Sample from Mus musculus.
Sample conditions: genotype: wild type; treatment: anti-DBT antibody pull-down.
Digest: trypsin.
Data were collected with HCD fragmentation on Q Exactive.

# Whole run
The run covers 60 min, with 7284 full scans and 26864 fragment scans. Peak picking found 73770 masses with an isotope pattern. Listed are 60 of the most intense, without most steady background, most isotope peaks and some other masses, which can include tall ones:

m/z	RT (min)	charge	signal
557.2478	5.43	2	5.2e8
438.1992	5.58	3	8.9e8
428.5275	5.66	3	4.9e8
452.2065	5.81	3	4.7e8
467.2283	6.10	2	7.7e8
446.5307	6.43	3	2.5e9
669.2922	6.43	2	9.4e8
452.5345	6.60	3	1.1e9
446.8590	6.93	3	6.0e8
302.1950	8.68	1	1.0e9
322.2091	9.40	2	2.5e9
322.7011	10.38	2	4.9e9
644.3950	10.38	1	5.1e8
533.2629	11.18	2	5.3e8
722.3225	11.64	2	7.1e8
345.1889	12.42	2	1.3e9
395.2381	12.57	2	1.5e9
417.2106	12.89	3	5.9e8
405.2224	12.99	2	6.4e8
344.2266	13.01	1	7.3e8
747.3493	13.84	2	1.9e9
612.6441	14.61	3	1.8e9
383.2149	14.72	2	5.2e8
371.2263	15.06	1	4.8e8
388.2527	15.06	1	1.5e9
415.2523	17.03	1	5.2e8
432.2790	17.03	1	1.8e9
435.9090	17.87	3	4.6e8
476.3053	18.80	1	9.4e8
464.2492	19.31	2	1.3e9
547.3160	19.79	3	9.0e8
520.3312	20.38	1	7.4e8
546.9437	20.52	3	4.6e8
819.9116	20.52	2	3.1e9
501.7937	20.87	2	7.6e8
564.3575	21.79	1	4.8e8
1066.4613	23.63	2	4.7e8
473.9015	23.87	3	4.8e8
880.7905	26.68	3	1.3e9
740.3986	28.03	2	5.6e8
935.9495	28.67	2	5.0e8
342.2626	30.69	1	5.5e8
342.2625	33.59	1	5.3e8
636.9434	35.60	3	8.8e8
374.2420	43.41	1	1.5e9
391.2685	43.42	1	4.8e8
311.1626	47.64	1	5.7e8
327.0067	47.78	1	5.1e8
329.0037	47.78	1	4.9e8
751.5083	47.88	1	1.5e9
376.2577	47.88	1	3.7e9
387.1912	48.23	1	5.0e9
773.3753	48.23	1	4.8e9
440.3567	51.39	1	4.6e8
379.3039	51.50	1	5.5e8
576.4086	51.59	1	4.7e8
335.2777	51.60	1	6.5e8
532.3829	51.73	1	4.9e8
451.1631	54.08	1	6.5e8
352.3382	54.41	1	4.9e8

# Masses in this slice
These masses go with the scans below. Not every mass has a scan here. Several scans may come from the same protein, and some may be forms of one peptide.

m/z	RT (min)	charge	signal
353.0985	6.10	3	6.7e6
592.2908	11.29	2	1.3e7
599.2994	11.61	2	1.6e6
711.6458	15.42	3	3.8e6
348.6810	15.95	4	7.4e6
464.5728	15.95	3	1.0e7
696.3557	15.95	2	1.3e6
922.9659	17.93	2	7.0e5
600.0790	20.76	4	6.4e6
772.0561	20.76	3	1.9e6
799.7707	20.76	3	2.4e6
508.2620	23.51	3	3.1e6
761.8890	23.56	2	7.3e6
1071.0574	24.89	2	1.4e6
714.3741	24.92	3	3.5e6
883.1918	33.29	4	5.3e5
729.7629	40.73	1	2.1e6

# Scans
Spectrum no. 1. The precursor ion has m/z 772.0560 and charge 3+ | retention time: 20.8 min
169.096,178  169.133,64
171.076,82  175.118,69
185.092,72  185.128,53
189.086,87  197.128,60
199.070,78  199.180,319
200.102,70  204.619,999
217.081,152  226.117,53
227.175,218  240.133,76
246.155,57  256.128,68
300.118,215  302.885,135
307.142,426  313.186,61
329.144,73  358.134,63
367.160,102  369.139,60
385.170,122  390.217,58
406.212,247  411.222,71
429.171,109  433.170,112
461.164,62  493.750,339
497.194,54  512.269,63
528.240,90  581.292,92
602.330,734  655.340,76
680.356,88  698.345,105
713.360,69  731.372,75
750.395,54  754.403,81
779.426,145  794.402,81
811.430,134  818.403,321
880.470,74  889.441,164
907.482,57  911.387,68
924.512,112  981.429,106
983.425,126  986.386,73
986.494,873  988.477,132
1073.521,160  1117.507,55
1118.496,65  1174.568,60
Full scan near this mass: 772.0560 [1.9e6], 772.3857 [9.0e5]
What each peak is: 307.142 -> y2, 406.212 -> y3, 602.330 -> y5, 731.372 -> y6, 818.403 -> y7, 889.441 -> y8, 986.494 -> y9, 493.750 -> y9^2+, 1073.521 -> y10, 1174.568 -> y11, 227.175 -> b2, 655.340 -> b6, 754.403 -> b7, 811.430 -> b8, 924.512 -> b9, 713.360 -> y6-H2O, 794.402 -> b8-NH3, 907.482 -> b9-NH3, 199.180 -> a2, 169.096 -> internal PA, 169.133 -> internal PV-CO, 171.076 -> internal TS-H2O, 185.092 -> internal SP, 185.128 -> internal IA, 189.086 -> internal TS, 197.128 -> internal PV, 199.070 -> internal SE-H2O, 200.102 -> internal AQ, 217.081 -> internal SE, 256.128 -> internal SPA, 313.186 -> internal IAQ, 329.144 -> internal NDV, 358.134 -> internal QND, 385.170 -> internal PASE, 429.171 -> internal AQND, 581.292 -> internal PASEPV
Possible sequences: {"IIAQNDVGLSETSPASEPVVC(cam)K": 0.99}

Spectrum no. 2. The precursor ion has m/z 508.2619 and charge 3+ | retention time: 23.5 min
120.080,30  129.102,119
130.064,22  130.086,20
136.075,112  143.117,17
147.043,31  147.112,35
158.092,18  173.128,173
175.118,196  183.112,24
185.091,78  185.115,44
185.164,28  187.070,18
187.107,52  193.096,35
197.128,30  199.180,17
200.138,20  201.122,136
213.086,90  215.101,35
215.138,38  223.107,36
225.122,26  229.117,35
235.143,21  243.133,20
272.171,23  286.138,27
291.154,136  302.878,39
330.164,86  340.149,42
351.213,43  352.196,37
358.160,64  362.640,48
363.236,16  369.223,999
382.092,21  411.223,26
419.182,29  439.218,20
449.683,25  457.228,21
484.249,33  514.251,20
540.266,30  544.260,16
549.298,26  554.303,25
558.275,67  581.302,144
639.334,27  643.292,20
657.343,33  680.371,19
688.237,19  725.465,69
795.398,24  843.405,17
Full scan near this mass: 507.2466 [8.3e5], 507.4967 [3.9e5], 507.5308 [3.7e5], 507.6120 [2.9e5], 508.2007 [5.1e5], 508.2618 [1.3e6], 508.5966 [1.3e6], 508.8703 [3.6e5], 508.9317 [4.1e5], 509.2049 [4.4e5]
What each peak is: 175.118 -> y1, 272.171 -> y2, 369.223 -> y3, 185.115 -> y3^2+, 484.249 -> y4, 581.302 -> y5, 291.154 -> y5^2+, 680.371 -> y6, 795.398 -> y7, 201.122 -> b2, 330.164 -> b3, 558.275 -> b5, 657.343 -> b6, 843.405 -> b8, 158.092 -> y1-NH3, 351.213 -> y3-H2O, 352.196 -> y3-NH3, 183.112 -> b2-H2O, 540.266 -> b5-H2O, 639.334 -> b6-H2O, 173.128 -> a2, 185.091 -> internal PD-CO, 187.070 -> internal AD, 187.107 -> internal DV-CO, 197.128 -> internal VP, 213.086 -> internal PD, 215.101 -> internal DV, 215.138 -> internal EL-CO, 225.122 -> internal EL-H2O, 229.117 -> internal VE, 243.133 -> internal EL, 286.138 -> internal DVA, 340.149 -> internal ELD-H2O, 358.160 -> internal ELD, 457.228 -> internal VELD
Possible sequences: {"TVELDVADVPDPPR": 0.99}

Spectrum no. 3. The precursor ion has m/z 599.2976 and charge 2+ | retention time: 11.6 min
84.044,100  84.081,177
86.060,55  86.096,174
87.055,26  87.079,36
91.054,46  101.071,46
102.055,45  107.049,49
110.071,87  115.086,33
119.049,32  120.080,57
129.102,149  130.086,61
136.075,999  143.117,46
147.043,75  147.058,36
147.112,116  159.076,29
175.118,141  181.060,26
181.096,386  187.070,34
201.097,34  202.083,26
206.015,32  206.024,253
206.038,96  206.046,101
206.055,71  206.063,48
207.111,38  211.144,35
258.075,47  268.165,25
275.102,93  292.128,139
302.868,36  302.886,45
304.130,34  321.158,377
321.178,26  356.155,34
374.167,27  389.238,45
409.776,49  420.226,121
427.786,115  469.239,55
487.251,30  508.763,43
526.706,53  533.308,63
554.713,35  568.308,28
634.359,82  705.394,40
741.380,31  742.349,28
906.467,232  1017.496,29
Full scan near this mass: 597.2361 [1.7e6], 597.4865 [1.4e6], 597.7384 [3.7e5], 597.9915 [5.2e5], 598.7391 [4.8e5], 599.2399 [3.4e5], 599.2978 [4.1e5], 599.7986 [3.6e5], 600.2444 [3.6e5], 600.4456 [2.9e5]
What each peak is: 147.112 -> y1, 321.158 -> y2, 420.226 -> y3, 533.308 -> y4, 634.359 -> y5, 705.394 -> y6, 906.467 -> y8, 292.128 -> b2, 129.102 -> y1-H2O, 130.086 -> y1-NH3, 304.130 -> y2-NH3, 1017.496 -> y9-NH3, 508.763 -> y9-H2O^2+, 275.102 -> b2-NH3, 202.083 -> internal SN, 374.167 -> internal SNAT, 84.044 -> imm Q-NH3, 84.081 -> imm K-NH3, 86.096 -> imm L/I, 87.055 -> imm N, 101.071 -> imm Q, 136.075 -> imm Y
Possible sequences: {"YQSNATLVC(pam)K": 0.90}

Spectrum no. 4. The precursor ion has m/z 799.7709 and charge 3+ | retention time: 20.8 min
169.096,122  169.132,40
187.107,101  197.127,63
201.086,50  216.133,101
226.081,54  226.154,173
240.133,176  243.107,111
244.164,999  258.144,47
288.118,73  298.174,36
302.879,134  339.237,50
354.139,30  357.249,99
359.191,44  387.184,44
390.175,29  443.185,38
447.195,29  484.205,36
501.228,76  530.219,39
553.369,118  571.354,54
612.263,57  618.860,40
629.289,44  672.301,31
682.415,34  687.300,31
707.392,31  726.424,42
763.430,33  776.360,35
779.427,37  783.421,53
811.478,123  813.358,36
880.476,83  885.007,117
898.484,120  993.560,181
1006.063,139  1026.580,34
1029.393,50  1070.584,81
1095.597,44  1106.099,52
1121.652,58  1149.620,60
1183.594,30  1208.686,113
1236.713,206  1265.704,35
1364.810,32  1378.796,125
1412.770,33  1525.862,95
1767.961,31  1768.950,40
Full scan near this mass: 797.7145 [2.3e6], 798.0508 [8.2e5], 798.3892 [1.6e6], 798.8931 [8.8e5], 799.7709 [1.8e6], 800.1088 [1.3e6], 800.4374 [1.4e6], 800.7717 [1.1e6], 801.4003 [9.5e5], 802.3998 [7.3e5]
What each peak is: 244.164 -> y2, 357.249 -> y3, 553.369 -> y5, 682.415 -> y6, 898.484 -> y8, 1026.580 -> y9, 1236.713 -> y11, 618.860 -> y11^2+, 1364.810 -> y12, 726.424 -> y13^2+, 811.478 -> y15^2+, 885.007 -> y16^2+, 1006.063 -> y18^2+, 1070.584 -> y19^2+, 1106.099 -> y20^2+, 1149.620 -> y21^2+, 187.107 -> b2, 258.144 -> b3, 387.184 -> b4, 501.228 -> b5, 629.289 -> b6, 776.360 -> b7, 226.154 -> y2-H2O, 339.237 -> y3-H2O, 880.476 -> y8-H2O, 1121.652 -> y10-H2O, 169.096 -> b2-H2O, 240.133 -> b3-H2O, 484.205 -> b5-NH3, 612.263 -> b6-NH3, 359.191 -> a4, 169.132 -> internal PV-CO, 197.127 -> internal PV, 201.086 -> internal AE, 216.133 -> internal SK, 243.107 -> internal NQ, 288.118 -> internal SAE, 390.175 -> internal NQF, 443.185 -> internal AENQ, 447.195 -> internal NQFG
Possible sequences: {"VSAENQFGISKPLKSEEPVIPK": 0.99}

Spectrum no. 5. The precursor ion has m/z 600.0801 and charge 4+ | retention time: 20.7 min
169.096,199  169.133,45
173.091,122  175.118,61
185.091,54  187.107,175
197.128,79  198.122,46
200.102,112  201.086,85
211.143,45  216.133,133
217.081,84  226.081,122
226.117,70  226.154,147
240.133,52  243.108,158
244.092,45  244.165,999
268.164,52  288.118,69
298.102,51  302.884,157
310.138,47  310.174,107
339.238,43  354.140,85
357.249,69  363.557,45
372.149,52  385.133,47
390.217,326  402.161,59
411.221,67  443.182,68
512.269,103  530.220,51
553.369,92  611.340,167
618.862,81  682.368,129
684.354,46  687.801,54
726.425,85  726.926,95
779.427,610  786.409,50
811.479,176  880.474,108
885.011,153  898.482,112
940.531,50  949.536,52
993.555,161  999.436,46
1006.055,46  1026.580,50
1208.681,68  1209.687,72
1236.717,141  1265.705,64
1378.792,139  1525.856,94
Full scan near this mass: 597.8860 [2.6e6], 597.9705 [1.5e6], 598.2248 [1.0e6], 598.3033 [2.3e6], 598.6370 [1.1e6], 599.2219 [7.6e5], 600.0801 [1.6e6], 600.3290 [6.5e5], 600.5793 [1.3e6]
Same neutral mass as scan 4, at another charge and at about the same time. Recurring here: that scan's y8, y9, y11, y11^2+, y13^2+, y15^2+, y16^2+ and y18^2+.
What each peak is: 244.165 -> y2, 357.249 -> y3, 553.369 -> y5, 898.482 -> y8, 1026.580 -> y9, 1236.717 -> y11, 618.862 -> y11^2+, 726.425 -> y13^2+, 811.479 -> y15^2+, 885.011 -> y16^2+, 1006.055 -> y18^2+, 187.107 -> b2, 226.154 -> y2-H2O, 339.238 -> y3-H2O, 880.474 -> y8-H2O, 940.531 -> y17-NH3^2+, 169.096 -> b2-H2O, 240.133 -> b3-H2O, 288.118 -> internal SAE, 354.140 -> internal ENQ-H2O, 372.149 -> internal ENQ, 402.161 -> internal SAEN, 684.354 -> internal PLKSEE, 726.926 -> y13^2+ isotope
Possible sequences: {"VSAENQFGISKPLKSEEPVIPK": 0.99}

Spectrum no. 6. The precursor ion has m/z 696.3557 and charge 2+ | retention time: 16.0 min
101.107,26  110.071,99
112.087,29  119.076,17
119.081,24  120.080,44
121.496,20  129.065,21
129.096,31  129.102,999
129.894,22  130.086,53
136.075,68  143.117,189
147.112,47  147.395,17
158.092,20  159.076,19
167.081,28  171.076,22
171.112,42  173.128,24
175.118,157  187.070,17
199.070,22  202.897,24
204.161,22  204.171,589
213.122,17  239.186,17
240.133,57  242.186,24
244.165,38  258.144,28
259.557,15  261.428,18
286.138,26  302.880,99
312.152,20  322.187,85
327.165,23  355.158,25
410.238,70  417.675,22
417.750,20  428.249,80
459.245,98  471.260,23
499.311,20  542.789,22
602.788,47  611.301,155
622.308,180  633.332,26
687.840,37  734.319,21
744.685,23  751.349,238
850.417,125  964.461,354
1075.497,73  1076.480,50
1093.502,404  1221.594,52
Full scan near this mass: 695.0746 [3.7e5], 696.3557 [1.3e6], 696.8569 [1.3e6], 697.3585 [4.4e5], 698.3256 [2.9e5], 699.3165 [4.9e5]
What each peak is: 175.118 -> y1, 322.187 -> y2, 459.245 -> y3, 622.308 -> y4, 751.349 -> y5, 850.417 -> y6, 964.461 -> y7, 1093.502 -> y8, 1221.594 -> y9, 611.301 -> y9^2+, 171.112 -> b2, 428.249 -> b4, 158.092 -> y1-NH3, 734.319 -> y5-NH3, 1075.497 -> y8-H2O, 1076.480 -> y8-NH3, 602.788 -> y9-NH3^2+, 410.238 -> b4-H2O, 143.117 -> a2, 687.840 -> prec-NH3^2+, 240.133 -> internal KE-H2O, 242.186 -> internal LK, 258.144 -> internal KE, 101.107 -> imm K, 110.071 -> imm H, 112.087 -> imm R-NH3, 120.080 -> imm F, 136.075 -> imm Y
Possible sequences: {"GLKENVEYHFR": 0.99}

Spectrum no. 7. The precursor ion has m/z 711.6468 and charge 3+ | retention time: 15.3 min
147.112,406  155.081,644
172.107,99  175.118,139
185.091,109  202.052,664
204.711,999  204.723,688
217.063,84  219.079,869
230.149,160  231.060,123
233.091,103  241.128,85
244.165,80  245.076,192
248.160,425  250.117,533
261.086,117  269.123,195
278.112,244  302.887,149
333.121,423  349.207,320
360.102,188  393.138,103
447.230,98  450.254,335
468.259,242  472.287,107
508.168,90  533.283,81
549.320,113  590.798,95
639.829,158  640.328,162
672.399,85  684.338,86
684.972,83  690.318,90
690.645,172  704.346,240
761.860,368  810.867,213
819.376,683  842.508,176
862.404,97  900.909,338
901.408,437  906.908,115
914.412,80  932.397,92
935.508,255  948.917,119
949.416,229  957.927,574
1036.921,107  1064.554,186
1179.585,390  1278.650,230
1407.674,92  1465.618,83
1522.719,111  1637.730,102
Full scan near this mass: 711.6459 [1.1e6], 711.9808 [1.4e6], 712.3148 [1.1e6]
What each peak is: 147.112 -> y1, 248.160 -> y2, 349.207 -> y3, 450.254 -> y4, 549.320 -> y5, 935.508 -> y8, 468.259 -> y8^2+, 1064.554 -> y9, 1179.585 -> y10, 1278.650 -> y11, 639.829 -> y11^2+, 1407.674 -> y12, 704.346 -> y12^2+, 1522.719 -> y13, 761.860 -> y13^2+, 1637.730 -> y14, 819.376 -> y14^2+, 900.909 -> y15^2+, 957.927 -> y16^2+, 219.079 -> b2, 333.121 -> b3, 230.149 -> y2-H2O, 810.867 -> y14-NH3^2+, 948.917 -> y16-H2O^2+, 949.416 -> y16-NH3^2+, 155.081 -> b2-CH4SO, 269.123 -> b3-CH4SO, 231.060 -> internal DD, 245.076 -> internal DE, 250.117 -> internal NY-CO, 278.112 -> internal NY, 360.102 -> internal DDE, 393.138 -> internal NYD, 508.168 -> internal NYDD, 640.328 -> y11^2+ isotope, 901.408 -> y15^2+ isotope
Possible sequences: {"AM(ox)NYDDEVDETREVTTTK": 0.99}

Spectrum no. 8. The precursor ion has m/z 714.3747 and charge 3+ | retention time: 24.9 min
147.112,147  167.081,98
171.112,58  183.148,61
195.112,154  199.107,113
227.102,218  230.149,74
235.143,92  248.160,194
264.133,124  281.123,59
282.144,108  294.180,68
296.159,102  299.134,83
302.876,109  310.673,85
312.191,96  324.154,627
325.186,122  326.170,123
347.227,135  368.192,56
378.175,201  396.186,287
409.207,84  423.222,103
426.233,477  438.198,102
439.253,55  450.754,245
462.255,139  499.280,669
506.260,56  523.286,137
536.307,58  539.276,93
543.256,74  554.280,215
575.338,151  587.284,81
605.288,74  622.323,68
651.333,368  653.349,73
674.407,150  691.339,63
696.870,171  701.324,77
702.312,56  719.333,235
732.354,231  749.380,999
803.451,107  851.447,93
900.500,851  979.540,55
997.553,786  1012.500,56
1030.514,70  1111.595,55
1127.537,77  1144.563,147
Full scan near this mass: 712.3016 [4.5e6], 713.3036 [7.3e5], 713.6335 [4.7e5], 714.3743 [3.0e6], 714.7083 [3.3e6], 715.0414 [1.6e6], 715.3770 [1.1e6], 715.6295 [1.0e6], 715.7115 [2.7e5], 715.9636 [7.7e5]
What each peak is: 147.112 -> y1, 248.160 -> y2, 347.227 -> y3, 462.255 -> y4, 575.338 -> y5, 674.407 -> y6, 803.451 -> y7, 900.500 -> y8, 450.754 -> y8^2+, 997.553 -> y9, 499.280 -> y9^2+, 1111.595 -> y10, 696.870 -> y13^2+, 199.107 -> b2, 312.191 -> b3, 426.233 -> b4, 523.286 -> b5, 749.380 -> b7, 1030.514 -> b10, 1144.563 -> b11, 230.149 -> y2-H2O, 979.540 -> y9-H2O, 294.180 -> b3-H2O, 409.207 -> b4-NH3, 506.260 -> b5-NH3, 732.354 -> b7-NH3, 1012.500 -> b10-H2O, 1127.537 -> b11-NH3, 171.112 -> a2, 195.112 -> internal PP, 227.102 -> internal PE, 264.133 -> internal PPS-H2O, 281.123 -> internal PSN-H2O, 282.144 -> internal PPS, 299.134 -> internal PSN, 324.154 -> internal PPE, 325.186 -> internal PLN, 326.170 -> internal PEV, 396.186 -> internal PPSN, 423.222 -> internal PPEV, 438.198 -> internal NPPE, 439.253 -> internal PEVL, 536.307 -> internal PPEVL, 554.280 -> internal PEVLD, 605.288 -> internal PPEPPS, 651.333 -> internal PPEVLD, 653.349 -> internal PEVLDV
Possible sequences: {"TPLNPPEPPSNPPEVLDVTK": 0.98}

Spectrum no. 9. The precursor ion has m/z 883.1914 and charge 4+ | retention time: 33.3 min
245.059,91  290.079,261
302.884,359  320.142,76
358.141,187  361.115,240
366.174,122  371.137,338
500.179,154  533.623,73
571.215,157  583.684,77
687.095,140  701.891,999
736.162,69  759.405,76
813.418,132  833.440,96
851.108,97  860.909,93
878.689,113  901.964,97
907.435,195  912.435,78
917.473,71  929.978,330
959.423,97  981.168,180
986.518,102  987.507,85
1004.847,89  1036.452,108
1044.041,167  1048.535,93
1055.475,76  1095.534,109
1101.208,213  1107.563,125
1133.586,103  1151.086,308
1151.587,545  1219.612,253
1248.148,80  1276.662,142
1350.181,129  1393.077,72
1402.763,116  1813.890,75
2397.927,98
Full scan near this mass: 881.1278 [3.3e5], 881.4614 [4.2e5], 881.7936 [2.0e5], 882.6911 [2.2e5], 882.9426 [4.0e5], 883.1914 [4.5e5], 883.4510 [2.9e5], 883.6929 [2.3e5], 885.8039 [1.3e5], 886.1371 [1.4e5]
What each peak is: 1133.586 -> y9, 1402.763 -> y11, 701.891 -> y11^2+, 759.405 -> y12^2+, 929.978 -> y15^2+, 986.518 -> y16^2+, 1107.563 -> y18^2+, 1151.086 -> y19^2+, 1219.612 -> y20^2+, 813.418 -> y20^3+, 851.108 -> y21^3+, 912.435 -> b23^3+, 371.137 -> b3-NH3, 500.179 -> b4-NH3, 571.215 -> b5-NH3, 959.423 -> b8-H2O, 290.079 -> internal C(cam)E, 361.115 -> internal C(cam)EA, 1151.587 -> y19^2+ isotope
Possible sequences: {"QVC(cam)EALEFLHSQNIGHFDIRPENIIYQTR at M+2": 0.80, "QVC(cam)EALEFLHSQN(deam)IGHFDIRPENIIYQTR at M+1": 0.05}
Deamidation and a 13C precursor both add about 1 Da.

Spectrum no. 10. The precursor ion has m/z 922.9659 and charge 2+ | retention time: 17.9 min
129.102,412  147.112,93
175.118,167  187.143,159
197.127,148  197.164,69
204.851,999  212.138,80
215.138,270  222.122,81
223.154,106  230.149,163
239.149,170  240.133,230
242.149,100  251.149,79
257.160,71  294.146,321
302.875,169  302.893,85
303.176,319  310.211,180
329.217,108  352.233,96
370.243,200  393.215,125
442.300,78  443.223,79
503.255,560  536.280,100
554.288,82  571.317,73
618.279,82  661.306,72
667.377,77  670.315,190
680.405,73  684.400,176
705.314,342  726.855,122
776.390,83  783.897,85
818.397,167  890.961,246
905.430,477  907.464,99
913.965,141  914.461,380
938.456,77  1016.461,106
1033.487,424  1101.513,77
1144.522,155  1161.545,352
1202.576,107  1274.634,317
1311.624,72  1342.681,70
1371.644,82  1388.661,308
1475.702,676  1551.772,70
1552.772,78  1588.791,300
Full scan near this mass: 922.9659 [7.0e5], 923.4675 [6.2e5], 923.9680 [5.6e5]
What each peak is: 147.112 -> y1, 294.146 -> y2, 393.215 -> y3, 907.464 -> y7, 1388.661 -> y11, 215.138 -> b2, 938.456 -> b8, 1101.513 -> b9, 1202.576 -> b10, 670.315 -> b11^2+, 726.855 -> b12^2+, 1551.772 -> b13, 776.390 -> b13^2+, 129.102 -> y1-H2O, 230.149 -> y2-CH4SO, 329.217 -> y3-CH4SO, 442.300 -> y4-CH4SO, 680.405 -> y6-CH4SO, 1371.644 -> y11-NH3, 197.127 -> b2-H2O, 310.211 -> b3-H2O, 661.306 -> b11-H2O^2+, 187.143 -> a2, 890.961 -> prec-CH4SO^2+, 913.965 -> prec-H2O^2+, 1552.772 -> b13 isotope
Possible sequences: {"ITIENTEHYTHLVM(ox)K": 0.99}
Probable second peptide in the scan: KQISNLQQSISDAEQR/2 at m/z 922.98, with 175.118 -> y1, 257.160 -> b2, 303.176 -> y2, 370.243 -> b3, 503.255 -> y4, 571.317 -> b5, 618.279 -> y5, 684.400 -> b6, 705.314 -> y6, 818.397 -> y7, 905.430 -> y8, 1033.487 -> y9, 1161.545 -> y10, 1274.634 -> y11, 1342.681 -> b12, 1475.702 -> y13, 1588.791 -> y14

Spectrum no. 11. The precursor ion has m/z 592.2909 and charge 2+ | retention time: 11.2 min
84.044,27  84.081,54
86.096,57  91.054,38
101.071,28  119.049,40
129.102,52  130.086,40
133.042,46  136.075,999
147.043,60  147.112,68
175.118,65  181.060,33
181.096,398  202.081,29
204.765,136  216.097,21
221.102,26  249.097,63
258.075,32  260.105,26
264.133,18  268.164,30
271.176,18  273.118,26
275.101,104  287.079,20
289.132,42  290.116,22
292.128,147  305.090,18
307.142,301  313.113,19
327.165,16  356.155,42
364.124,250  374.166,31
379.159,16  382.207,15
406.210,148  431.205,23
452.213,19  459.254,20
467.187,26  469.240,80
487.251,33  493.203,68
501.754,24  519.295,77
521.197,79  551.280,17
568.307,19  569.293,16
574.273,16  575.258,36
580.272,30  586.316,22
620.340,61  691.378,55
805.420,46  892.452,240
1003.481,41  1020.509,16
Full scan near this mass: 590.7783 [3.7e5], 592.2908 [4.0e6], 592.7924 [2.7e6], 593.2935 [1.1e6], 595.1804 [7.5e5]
Against scan 3, this peptide measures about 14.01 Da lighter. The peaks in common include scan 3's b2 and y1. Shifted by that mass: that scan's y2 to 307.142, y3 to 406.210, y4 to 519.295, y5 to 620.340, y6 to 691.378.
What each peak is: 147.112 -> y1, 307.142 -> y2, 406.210 -> y3, 519.295 -> y4, 620.340 -> y5, 691.378 -> y6, 805.420 -> y7, 892.452 -> y8, 1020.509 -> y9, 292.128 -> b2, 379.159 -> b3, 493.203 -> b4, 129.102 -> y1-H2O, 130.086 -> y1-NH3, 289.132 -> y2-H2O, 290.116 -> y2-NH3, 1003.481 -> y9-NH3, 501.754 -> y9-H2O^2+, 275.101 -> b2-NH3, 264.133 -> a2, 202.081 -> internal SN, 216.097 -> internal QS, 260.105 -> internal VC(cam), 273.118 -> internal SNA, 374.166 -> internal SNAT, 84.044 -> imm Q-NH3, 84.081 -> imm K-NH3, 86.096 -> imm L/I, 101.071 -> imm Q, 133.042 -> imm C(cam), 136.075 -> imm Y
Possible sequences: {"YQSNATLVC(cam)K": 0.99}

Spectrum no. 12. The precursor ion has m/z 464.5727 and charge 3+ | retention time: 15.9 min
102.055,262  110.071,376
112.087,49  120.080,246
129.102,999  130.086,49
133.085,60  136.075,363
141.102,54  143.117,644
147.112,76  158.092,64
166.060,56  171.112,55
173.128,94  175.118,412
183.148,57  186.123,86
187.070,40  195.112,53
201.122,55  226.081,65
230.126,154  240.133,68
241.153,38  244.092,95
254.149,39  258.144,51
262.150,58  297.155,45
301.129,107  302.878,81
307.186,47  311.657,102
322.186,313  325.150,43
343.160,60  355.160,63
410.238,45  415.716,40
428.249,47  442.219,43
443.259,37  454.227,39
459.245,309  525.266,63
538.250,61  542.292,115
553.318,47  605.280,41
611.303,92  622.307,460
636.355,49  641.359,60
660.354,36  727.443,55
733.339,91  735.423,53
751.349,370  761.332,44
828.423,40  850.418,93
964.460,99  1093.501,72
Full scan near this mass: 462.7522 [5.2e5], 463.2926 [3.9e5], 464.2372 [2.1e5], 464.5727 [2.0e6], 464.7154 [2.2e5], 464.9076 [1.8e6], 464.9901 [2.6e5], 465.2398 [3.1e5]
Same neutral mass as scan 6, at another charge and at about the same time. Recurring here: that scan's y2, y3, y4, y5, y6, y7, y8 and y9^2+.
What each peak is: 175.118 -> y1, 322.186 -> y2, 459.245 -> y3, 230.126 -> y3^2+, 622.307 -> y4, 311.657 -> y4^2+, 751.349 -> y5, 850.418 -> y6, 964.460 -> y7, 1093.501 -> y8, 611.303 -> y9^2+, 171.112 -> b2, 428.249 -> b4, 542.292 -> b5, 641.359 -> b6, 158.092 -> y1-NH3, 442.219 -> y3-NH3, 605.280 -> y4-NH3, 733.339 -> y5-H2O, 538.250 -> y8-H2O^2+, 141.102 -> b3-H2O^2+, 410.238 -> b4-H2O, 525.266 -> b5-NH3, 143.117 -> a2, 226.081 -> internal EN-H2O, 240.133 -> internal KE-H2O, 244.092 -> internal EN, 258.144 -> internal KE, 301.129 -> internal YH, 325.150 -> internal ENV-H2O, 343.160 -> internal ENV, 102.055 -> imm E, 110.071 -> imm H, 112.087 -> imm R-NH3, 120.080 -> imm F, 136.075 -> imm Y
Possible sequences: {"GLKENVEYHFR": 0.99}

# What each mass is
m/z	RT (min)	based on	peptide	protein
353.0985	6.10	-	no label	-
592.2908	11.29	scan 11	YQSNATLVC(cam)K	Ttn
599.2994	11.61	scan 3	YQSNATLVC(pam)K	Ttn
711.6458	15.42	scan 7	AM(ox)NYDDEVDETREVTTTK	Ttn
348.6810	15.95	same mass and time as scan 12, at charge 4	GLKENVEYHFR	Ttn
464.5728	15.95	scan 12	GLKENVEYHFR	Ttn
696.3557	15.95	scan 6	GLKENVEYHFR	Ttn
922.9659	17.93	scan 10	ITIENTEHYTHLVM(ox)K	Ttn
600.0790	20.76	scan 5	VSAENQFGISKPLKSEEPVIPK	Ttn
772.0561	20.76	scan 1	IIAQNDVGLSETSPASEPVVC(cam)K	Ttn
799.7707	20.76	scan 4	VSAENQFGISKPLKSEEPVIPK	Ttn
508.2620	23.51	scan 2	TVELDVADVPDPPR	Ttn
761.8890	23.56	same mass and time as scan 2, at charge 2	TVELDVADVPDPPR	Ttn
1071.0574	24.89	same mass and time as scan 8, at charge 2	TPLNPPEPPSNPPEVLDVTK	Ttn
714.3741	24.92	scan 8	TPLNPPEPPSNPPEVLDVTK	Ttn
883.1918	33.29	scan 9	QVC(cam)EALEFLHSQNIGHFDIRPENIIYQTR at M+2 (uncertain)	Ttn
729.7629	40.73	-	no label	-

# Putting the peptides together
- Scans 1, 2, 3, 4, 5, 6, 7, 8, 9, 10, 11 and 12: 9 peptides of Titin (Ttn, A2ASS6). These scans cover residues 32080-32132, 32193-32214, 32464-32478, 32730-32739, 32902-32915, 33010-33027 and 33143-33171 of its 35213 residues.